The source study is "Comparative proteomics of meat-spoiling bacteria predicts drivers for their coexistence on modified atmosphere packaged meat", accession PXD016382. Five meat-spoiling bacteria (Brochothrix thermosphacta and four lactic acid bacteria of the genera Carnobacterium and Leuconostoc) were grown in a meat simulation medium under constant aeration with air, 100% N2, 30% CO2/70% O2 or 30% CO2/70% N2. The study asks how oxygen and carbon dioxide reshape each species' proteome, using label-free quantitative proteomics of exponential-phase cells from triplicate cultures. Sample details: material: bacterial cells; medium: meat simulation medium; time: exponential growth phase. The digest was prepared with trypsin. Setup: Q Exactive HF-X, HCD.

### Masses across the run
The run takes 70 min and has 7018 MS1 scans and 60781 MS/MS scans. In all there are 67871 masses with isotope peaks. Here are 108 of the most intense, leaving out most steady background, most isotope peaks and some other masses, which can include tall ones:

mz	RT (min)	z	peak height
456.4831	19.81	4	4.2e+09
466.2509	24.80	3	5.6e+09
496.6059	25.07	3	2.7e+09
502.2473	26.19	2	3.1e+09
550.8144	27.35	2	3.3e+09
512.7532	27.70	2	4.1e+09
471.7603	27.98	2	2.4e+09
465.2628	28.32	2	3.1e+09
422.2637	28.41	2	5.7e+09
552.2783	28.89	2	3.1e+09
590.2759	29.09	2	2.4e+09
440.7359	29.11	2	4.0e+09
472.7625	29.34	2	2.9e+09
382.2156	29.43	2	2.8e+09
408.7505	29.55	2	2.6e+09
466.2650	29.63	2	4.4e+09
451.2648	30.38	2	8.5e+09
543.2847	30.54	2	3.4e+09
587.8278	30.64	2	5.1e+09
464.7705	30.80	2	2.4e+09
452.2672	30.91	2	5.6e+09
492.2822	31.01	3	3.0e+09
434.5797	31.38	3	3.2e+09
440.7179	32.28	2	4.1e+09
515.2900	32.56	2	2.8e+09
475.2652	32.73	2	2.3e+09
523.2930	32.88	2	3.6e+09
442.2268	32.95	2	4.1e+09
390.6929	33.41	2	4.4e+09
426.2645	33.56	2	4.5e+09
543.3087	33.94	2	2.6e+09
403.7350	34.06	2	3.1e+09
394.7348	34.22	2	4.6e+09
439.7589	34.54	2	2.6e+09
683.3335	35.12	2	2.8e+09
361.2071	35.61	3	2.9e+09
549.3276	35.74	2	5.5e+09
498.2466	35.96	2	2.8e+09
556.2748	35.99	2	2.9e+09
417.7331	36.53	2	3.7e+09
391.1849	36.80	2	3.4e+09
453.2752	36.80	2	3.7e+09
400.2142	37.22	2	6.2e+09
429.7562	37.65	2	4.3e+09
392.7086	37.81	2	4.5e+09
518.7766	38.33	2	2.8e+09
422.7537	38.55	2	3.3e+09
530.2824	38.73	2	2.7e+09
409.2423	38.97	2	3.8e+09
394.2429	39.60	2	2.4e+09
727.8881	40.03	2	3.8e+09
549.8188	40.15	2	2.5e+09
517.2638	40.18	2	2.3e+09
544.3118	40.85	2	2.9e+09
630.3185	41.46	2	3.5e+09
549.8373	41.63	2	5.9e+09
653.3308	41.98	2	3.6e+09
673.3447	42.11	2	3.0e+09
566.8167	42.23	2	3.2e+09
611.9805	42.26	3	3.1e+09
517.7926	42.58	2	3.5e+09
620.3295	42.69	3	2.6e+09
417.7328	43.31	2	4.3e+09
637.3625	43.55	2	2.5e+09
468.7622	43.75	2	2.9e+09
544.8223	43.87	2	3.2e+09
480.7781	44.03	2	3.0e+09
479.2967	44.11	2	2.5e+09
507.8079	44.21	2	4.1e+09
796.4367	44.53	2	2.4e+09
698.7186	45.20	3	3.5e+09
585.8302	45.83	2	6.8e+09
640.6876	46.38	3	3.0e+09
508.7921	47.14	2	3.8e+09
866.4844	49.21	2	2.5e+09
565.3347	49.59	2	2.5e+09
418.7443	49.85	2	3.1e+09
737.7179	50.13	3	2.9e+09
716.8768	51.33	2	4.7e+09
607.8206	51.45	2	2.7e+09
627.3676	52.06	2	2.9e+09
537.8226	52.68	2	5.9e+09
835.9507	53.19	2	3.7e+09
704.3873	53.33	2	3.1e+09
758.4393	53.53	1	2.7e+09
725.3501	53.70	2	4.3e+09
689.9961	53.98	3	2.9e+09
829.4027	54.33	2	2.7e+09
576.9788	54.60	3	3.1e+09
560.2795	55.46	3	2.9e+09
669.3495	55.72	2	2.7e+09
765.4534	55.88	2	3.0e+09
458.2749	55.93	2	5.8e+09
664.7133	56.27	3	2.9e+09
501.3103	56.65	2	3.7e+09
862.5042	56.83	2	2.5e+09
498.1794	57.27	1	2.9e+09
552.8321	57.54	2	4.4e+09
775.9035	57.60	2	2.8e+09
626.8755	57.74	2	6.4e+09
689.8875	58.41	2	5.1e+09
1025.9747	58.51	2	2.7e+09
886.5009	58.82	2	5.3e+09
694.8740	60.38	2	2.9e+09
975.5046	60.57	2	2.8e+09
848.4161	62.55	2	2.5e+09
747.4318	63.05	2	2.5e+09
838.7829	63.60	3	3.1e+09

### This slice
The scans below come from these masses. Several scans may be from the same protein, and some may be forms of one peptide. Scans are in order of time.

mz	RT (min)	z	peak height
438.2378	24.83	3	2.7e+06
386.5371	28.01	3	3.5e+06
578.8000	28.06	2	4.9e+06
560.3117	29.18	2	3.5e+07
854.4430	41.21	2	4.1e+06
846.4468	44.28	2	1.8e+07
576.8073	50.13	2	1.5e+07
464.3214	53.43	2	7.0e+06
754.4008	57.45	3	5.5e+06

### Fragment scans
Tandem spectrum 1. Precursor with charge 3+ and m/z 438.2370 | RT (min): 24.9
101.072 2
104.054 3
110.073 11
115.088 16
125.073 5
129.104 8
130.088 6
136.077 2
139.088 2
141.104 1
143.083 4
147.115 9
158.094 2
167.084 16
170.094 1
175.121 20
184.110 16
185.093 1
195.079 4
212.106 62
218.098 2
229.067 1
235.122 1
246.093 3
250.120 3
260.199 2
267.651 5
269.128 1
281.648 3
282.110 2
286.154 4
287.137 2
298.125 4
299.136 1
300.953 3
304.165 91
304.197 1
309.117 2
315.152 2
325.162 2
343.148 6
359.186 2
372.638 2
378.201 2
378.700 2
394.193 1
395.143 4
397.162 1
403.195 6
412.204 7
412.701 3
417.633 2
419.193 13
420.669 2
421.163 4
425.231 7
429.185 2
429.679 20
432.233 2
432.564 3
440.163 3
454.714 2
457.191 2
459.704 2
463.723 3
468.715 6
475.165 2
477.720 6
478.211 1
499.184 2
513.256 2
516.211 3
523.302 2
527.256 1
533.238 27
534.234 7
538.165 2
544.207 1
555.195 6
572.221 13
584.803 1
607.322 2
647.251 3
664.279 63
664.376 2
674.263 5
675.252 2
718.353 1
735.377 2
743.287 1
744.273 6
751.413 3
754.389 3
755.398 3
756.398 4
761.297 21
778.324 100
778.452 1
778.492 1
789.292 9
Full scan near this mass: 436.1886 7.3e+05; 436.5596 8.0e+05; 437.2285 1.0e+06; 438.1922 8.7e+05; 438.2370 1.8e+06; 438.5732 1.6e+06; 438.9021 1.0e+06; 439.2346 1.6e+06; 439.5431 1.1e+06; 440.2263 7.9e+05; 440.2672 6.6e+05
Proposed sequence: no confident match

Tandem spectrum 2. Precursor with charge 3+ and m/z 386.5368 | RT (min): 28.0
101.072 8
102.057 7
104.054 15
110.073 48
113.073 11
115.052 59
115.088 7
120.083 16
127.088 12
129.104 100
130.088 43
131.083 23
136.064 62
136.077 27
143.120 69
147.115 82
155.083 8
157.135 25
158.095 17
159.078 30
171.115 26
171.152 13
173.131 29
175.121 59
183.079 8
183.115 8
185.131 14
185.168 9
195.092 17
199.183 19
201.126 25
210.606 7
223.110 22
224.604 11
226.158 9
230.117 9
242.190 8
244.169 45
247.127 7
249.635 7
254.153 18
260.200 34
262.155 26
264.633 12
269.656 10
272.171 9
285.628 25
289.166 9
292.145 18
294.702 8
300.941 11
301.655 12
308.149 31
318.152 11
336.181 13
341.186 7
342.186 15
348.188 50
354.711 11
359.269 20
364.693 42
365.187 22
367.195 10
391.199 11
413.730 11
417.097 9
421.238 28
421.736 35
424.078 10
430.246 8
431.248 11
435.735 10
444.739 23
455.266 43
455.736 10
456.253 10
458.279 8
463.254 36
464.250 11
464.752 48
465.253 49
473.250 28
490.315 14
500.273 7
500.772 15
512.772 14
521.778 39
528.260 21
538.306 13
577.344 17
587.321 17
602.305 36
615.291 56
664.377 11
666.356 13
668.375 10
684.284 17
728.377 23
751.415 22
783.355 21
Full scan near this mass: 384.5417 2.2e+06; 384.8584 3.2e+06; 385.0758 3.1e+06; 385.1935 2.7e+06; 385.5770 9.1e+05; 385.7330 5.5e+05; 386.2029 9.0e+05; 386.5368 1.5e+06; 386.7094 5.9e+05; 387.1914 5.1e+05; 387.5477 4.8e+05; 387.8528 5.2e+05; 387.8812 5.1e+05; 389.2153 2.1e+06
Proposed sequence: GGPGHSSSMVIK via the M+1 peak
Assignment confidence: near certain
Alternatives: none found
Protein: Ferredoxin--NADP reductase (KII88_02190, A0AB35FYE9)
Explained peaks: imm. M at 104.054 | imm. H at 110.073 | b2 at 115.052 | y1-18 at 129.104 | y1-17 at 130.088 | y1 at 147.115 | y2-18 at 242.190 | y2 at 260.200 | internal PGH at 292.145 | internal SMV at 318.152 | y10^3+ at 348.188 | y3 at 359.269 | y11^3+ at 367.195 | y8-18^2+ at 435.735 | y8^2+ at 444.739 | y9-18^2+ at 464.250 | y9-18^2+ isotope at 464.752 | y9-18^2+ 2nd isotope at 465.253 | y9^2+ at 473.250 | y4 at 490.315 | y10-18^2+ at 512.772 | y10^2+ at 521.778 | y5 at 577.344 | y6 at 664.377 | y7 at 751.415

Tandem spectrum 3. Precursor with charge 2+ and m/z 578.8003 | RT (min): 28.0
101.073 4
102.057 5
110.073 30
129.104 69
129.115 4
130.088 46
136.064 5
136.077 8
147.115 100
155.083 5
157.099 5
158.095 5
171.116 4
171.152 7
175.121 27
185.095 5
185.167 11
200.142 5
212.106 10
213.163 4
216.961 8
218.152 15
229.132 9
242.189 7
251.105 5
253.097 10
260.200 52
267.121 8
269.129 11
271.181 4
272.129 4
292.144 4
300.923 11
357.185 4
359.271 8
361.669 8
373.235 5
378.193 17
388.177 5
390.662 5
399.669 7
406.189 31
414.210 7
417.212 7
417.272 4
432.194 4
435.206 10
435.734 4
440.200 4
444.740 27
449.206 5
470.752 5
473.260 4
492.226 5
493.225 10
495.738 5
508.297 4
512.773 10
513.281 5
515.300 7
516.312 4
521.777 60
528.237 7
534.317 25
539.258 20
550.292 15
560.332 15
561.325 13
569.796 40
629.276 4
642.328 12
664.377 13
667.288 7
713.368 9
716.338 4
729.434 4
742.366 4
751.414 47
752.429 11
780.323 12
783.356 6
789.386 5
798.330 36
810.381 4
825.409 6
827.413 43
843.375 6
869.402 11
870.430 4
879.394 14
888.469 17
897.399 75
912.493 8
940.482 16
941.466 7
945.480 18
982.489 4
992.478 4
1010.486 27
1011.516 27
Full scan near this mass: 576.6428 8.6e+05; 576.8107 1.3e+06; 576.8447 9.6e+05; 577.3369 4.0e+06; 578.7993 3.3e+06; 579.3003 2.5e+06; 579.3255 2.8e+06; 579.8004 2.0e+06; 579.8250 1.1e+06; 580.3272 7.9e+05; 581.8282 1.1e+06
Proposed sequence: GGPGHSSSMVIK
Assignment confidence: near certain
Alternatives: none found
Protein: Ferredoxin--NADP reductase (KII88_02190, A0AB35FYE9)
Explained peaks: imm. H at 110.073 | y1-18 at 129.104 | y1-17 at 130.088 | y1 at 147.115 | internal GP at 155.083 | internal VI-28 at 185.167 | b3 at 212.106 | internal VI at 213.163 | y2-18 at 242.189 | y2 at 260.200 | b4 at 269.129 | internal PGH at 292.144 | y3 at 359.271 | a5 at 378.193 | b5-18 at 388.177 | b9-18^2+ at 390.662 | b9^2+ at 399.669 | b5 at 406.189 | y8-18^2+ at 435.734 | b10-18^2+ at 440.200 | y8^2+ at 444.740 | b10^2+ at 449.206 | b6 at 493.225 | y10-18^2+ at 512.773 | y10^2+ at 521.777 | y11^2+ at 550.292 | prec-18^2+ at 569.796 | y6 at 664.377 | b8 at 667.288 | y7 at 751.414 | b9-18 at 780.323 | b9 at 798.330 | a10 at 869.402 | b10-18 at 879.394 | y8 at 888.469 | b10 at 897.399 | a11 at 982.489 | b11-18 at 992.478 | b11 at 1010.486

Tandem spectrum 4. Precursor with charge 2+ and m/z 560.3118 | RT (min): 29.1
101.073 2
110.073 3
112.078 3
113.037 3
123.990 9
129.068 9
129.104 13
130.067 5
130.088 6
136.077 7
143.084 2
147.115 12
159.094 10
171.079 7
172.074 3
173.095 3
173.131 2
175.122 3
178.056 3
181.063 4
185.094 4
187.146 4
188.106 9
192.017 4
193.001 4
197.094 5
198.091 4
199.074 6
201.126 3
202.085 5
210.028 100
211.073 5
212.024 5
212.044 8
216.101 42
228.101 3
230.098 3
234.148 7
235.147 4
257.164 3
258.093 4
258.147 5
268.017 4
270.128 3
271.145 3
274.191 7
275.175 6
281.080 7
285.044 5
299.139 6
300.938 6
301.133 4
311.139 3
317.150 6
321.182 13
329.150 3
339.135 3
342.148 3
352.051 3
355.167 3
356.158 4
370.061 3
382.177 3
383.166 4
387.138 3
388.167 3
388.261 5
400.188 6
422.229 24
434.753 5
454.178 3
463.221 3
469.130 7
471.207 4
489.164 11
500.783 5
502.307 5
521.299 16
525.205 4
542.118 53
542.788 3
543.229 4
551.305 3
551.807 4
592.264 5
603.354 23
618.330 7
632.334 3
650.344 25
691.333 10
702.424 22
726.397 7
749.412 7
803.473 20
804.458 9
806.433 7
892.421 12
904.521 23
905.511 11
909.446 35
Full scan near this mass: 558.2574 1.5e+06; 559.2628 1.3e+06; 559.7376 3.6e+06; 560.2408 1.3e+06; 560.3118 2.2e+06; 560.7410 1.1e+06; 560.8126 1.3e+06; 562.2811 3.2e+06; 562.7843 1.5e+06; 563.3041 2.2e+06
Proposed sequence: TNTTVTNLQK
Assignment confidence: near certain
Alternatives: none found
Protein: Ferredoxin--NADP reductase (KII88_02190, A0AB35FYE9)
Explained peaks: imm. Q at 101.073 | y1-18 at 129.104 | y1-17 at 130.088 | y1 at 147.115 | a2 at 188.106 | b2-18 at 198.091 | b2-17 at 199.074 | b2 at 216.101 | y2-18 at 257.164 | y2-17 at 258.147 | y2 at 275.175 | b3-18 at 299.139 | b3 at 317.150 | y3 at 388.261 | b4-18 at 400.188 | y9-18^2+ at 500.783 | y4 at 502.307 | prec-18^2+ at 551.305 | y5 at 603.354 | y6 at 702.424 | y7 at 803.473 | y8 at 904.521

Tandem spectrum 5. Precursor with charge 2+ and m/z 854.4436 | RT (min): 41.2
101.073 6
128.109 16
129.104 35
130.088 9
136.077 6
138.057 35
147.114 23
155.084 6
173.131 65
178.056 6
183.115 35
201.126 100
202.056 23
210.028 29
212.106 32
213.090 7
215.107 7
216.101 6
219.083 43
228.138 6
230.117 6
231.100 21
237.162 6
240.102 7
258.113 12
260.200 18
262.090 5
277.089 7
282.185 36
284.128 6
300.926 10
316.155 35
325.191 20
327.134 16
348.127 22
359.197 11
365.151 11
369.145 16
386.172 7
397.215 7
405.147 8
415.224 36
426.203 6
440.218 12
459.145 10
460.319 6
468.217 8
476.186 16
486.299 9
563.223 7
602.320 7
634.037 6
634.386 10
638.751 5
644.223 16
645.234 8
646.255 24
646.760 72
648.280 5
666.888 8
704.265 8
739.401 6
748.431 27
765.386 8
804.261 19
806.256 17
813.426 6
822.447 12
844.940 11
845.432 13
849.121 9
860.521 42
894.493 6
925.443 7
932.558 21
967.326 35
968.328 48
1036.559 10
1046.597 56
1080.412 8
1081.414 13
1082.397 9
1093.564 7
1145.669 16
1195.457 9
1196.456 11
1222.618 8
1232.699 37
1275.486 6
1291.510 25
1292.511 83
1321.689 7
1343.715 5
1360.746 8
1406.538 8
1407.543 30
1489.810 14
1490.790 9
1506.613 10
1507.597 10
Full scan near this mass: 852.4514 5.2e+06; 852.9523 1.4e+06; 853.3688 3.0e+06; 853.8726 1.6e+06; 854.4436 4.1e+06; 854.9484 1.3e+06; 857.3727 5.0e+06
Proposed sequence: AM(+15.99)EQSVNALNSSTVIK
Assignment confidence: near certain
Alternatives: none found
Protein: Ferredoxin--NADP reductase (KII88_02190, A0AB35FYE9)
Explained peaks: imm. Q at 101.073 | y1-18 at 129.104 | y1-17 at 130.088 | y1 at 147.114 | b2-64 at 155.084 | b2 at 219.083 | y2 at 260.200 | b3-64 at 284.128 | b3 at 348.127 | internal M(+15.99)EQ at 405.147 | y4 at 460.319 | b4 at 476.186 | b5 at 563.223 | y6 at 634.386 | y7 at 748.431 | prec-64^2+ at 822.447 | prec-18^2+ at 845.432 | y9 at 932.558 | y10 at 1046.597 | y11 at 1145.669 | y12 at 1232.699 | y13 at 1360.746 | y14 at 1489.810

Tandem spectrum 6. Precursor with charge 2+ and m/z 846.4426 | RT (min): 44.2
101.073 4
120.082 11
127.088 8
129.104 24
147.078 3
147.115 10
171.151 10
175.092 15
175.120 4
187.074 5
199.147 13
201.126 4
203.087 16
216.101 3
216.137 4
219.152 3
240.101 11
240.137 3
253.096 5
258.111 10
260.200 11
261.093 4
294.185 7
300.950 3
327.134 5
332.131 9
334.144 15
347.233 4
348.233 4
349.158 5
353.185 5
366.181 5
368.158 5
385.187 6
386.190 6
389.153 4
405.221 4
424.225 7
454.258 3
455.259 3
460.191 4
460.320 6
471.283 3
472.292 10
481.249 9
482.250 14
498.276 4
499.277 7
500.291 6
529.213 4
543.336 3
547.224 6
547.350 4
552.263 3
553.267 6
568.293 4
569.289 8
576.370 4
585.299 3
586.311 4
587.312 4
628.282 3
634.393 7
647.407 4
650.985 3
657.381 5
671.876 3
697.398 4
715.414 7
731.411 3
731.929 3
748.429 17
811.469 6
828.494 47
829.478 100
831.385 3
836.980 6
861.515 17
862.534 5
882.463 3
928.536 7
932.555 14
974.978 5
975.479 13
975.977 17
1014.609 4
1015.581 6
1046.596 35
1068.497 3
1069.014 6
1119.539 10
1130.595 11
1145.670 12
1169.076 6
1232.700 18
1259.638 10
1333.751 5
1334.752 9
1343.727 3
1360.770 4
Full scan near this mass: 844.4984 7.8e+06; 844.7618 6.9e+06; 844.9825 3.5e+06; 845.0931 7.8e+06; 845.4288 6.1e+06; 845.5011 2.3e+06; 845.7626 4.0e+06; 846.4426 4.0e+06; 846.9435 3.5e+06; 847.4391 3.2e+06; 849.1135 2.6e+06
Relative to scan 5, this peptide measures about 16.00 Da lighter. The peaks in common include that scan's y2, y4, y7, y9, y10, y11, y12 and y13. Shifted by that mass: scan 5's b2 to 203.087, b3 to 332.131, b4 to 460.191, b5 to 547.224.
Proposed sequence: AMEQSVNALNSSTVIK
Assignment confidence: near certain
Alternatives: none found
Protein: Ferredoxin--NADP reductase (KII88_02190, A0AB35FYE9)
Explained peaks: imm. Q at 101.073 | y1-18 at 129.104 | y1 at 147.115 | a2 at 175.092 | b2 at 203.087 | y2 at 260.200 | b3 at 332.131 | internal MEQ at 389.153 | b4 at 460.191 | y4 at 460.320 | b5-18 at 529.213 | b5 at 547.224 | y5 at 547.350 | b6-18 at 628.282 | y13-18^2+ at 671.876 | y7 at 748.429 | b8 at 831.385 | y8 at 861.515 | y9 at 932.555 | y10 at 1046.596 | y11 at 1145.670 | y12 at 1232.700 | y13-17 at 1343.727 | y13 at 1360.770

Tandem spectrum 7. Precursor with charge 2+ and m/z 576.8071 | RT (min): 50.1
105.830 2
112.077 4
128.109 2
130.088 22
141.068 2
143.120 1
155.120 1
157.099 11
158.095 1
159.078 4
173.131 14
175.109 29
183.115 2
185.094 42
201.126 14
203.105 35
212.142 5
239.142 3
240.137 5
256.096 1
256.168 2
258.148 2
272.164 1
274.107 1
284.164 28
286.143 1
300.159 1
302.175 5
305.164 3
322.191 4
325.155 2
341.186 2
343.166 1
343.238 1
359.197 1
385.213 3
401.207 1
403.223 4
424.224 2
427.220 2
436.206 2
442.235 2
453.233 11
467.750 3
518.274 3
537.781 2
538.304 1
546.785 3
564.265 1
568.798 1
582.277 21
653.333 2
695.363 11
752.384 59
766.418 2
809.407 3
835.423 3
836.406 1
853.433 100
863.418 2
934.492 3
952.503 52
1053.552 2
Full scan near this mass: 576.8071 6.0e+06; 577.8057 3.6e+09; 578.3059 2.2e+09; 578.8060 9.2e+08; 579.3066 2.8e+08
Proposed sequence: GSELIDSLYR
Assignment confidence: very likely
Alternatives: none found
Protein: Ferredoxin--NADP reductase (KII88_02190, A0AB35FYE9)
Explained peaks: y1-17 at 158.095 | b3-18 at 256.096 | b3 at 274.107 | y4 at 538.304 | y5 at 653.333 | y6 at 766.418

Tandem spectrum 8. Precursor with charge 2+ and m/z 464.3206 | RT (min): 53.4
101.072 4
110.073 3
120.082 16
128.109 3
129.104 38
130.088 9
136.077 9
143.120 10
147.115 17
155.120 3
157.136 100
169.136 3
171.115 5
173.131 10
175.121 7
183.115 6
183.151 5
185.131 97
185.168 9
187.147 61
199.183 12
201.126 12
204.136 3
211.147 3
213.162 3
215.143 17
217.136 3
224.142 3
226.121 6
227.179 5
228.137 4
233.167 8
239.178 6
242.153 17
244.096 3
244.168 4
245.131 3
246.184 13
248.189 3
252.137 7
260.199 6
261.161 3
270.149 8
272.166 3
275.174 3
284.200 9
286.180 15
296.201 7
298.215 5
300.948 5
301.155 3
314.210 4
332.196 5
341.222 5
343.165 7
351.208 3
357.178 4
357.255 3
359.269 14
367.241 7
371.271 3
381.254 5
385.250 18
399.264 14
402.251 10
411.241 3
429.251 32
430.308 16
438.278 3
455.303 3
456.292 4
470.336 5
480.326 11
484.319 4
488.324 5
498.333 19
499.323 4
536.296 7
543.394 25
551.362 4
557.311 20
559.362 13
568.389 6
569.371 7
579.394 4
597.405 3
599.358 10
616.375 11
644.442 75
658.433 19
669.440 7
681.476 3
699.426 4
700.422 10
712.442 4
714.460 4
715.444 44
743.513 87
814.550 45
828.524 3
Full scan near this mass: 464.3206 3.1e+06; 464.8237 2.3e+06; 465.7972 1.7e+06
Proposed sequence: LAVTLALVK
Assignment confidence: near certain
Alternatives: none found
Protein: Ferredoxin--NADP reductase (KII88_02190, A0AB35FYE9)
Explained peaks: y1-18 at 129.104 | y1-17 at 130.088 | internal AV-28 at 143.120 | y1 at 147.115 | a2 at 157.136 | internal AV at 171.115 | internal VT-28 at 173.131 | internal VT-18 at 183.115 | b2 at 185.131 | internal LV-28 at 185.168 | internal TL-28 at 187.147 | internal VT at 201.126 | internal LV at 213.162 | internal TL at 215.143 | y2 at 246.184 | internal AVT at 272.166 | b3 at 284.200 | internal TLA at 286.180 | internal LAL at 298.215 | y6-17^2+ at 314.210 | a4 at 357.255 | y3 at 359.269 | b4-18 at 367.241 | b4 at 385.250 | y8-17^2+ at 399.264 | y4 at 430.308 | a5 at 470.336 | b5-18 at 480.326 | b5 at 498.333 | y5 at 543.394 | b6-18 at 551.362 | b6 at 569.371 | y6 at 644.442 | y7 at 743.513 | y8 at 814.550
Looks chimeric with: VKNLILLGLPGAGK/3 at m/z 464.98, with y2 at 204.136 | y3 at 275.174 | y4 at 332.196 | y5 at 429.251 | b4 at 455.303 | b5 at 568.389 | y7 at 599.358 | b6 at 681.476 | y8 at 712.442

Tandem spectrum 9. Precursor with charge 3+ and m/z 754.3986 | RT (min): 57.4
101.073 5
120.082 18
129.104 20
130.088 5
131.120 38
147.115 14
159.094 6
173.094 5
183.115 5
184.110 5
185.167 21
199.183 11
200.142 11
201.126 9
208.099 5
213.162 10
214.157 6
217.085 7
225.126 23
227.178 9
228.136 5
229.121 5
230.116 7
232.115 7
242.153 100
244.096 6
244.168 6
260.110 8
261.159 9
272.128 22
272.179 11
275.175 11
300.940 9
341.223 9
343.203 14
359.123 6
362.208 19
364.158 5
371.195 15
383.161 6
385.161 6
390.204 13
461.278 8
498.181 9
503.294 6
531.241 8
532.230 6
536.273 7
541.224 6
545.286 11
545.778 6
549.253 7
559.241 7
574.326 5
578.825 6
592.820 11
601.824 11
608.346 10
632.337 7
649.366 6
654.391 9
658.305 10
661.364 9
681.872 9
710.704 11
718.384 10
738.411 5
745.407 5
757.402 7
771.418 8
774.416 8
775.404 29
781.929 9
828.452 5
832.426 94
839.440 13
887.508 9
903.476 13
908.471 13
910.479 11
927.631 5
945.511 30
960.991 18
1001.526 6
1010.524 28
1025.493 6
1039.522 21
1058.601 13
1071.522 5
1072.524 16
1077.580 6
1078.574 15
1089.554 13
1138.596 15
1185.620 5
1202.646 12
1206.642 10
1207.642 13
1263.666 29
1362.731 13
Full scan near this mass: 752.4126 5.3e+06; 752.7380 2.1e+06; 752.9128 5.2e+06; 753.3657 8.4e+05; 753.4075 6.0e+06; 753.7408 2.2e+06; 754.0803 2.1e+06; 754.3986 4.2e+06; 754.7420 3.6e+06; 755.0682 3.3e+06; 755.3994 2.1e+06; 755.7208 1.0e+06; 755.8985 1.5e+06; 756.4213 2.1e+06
Proposed sequence: IQVDGADSLVGQGIHYFVTNK
Assignment confidence: near certain
Alternatives: none found
Protein: Ferredoxin--NADP reductase (KII88_02190, A0AB35FYE9)
Explained peaks: imm. Q at 101.073 | imm. F at 120.082 | y1-18 at 129.104 | y1-17 at 130.088 | y1 at 147.115 | y3-17^2+ at 173.094 | a2 at 214.157 | b2-17 at 225.126 | b2 at 242.153 | internal DGA at 244.096 | y2 at 261.159 | internal VDG at 272.128 | b3 at 341.223 | internal DGAD at 359.123 | y3 at 362.208 | y4 at 461.278 | y5 at 608.346 | y11^2+ at 632.337 | y12^2+ at 681.872 | y13^2+ at 738.411 | y6 at 771.418 | y14^2+ at 781.929 | y15^2+ at 839.440 | y17^2+ at 903.476 | y7 at 908.471 | y18^2+ at 960.991 | y19-18^2+ at 1001.526 | y19^2+ at 1010.524 | y9 at 1078.574 | y10 at 1206.642 | y10 isotope at 1207.642 | y11 at 1263.666 | y12 at 1362.731
Looks chimeric with: QMAAFKPDTVILLGGGSALDAGK/3 at m/z 754.08, with b2 at 260.110 | y3 at 275.175 | y4 at 390.204 | b5 at 549.253 | y6 at 574.326 | y7 at 661.364 | y8 at 718.384 | y9 at 775.404 | y10 at 832.426 | y11 at 945.511 | y12 at 1058.601 | b10 at 1089.554 | b11 at 1202.646

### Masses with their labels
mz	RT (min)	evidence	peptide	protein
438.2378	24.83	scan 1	not assigned	-
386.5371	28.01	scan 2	GGPGHSSSMVIK via the M+1 peak	Ferredoxin--NADP reductase (A0AB35FYE9)
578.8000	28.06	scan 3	GGPGHSSSMVIK	Ferredoxin--NADP reductase (A0AB35FYE9)
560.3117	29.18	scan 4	TNTTVTNLQK	Ferredoxin--NADP reductase (A0AB35FYE9)
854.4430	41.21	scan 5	AM(+15.99)EQSVNALNSSTVIK	Ferredoxin--NADP reductase (A0AB35FYE9)
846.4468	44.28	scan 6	AMEQSVNALNSSTVIK	Ferredoxin--NADP reductase (A0AB35FYE9)
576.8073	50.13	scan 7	GSELIDSLYR	Ferredoxin--NADP reductase (A0AB35FYE9)
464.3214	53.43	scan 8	LAVTLALVK	Ferredoxin--NADP reductase (A0AB35FYE9)
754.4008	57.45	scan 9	IQVDGADSLVGQGIHYFVTNK	Ferredoxin--NADP reductase (A0AB35FYE9)

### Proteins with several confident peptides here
- Scans 2, 3, 4, 5, 6, 7, 8 and 9: 6 peptides of Ferredoxin--NADP reductase (KII88_02190, A0AB35FYE9). These scans cover residues 63-72, 83-92, 126-146, 188-203, 220-228 and 320-331 of its 336 residues.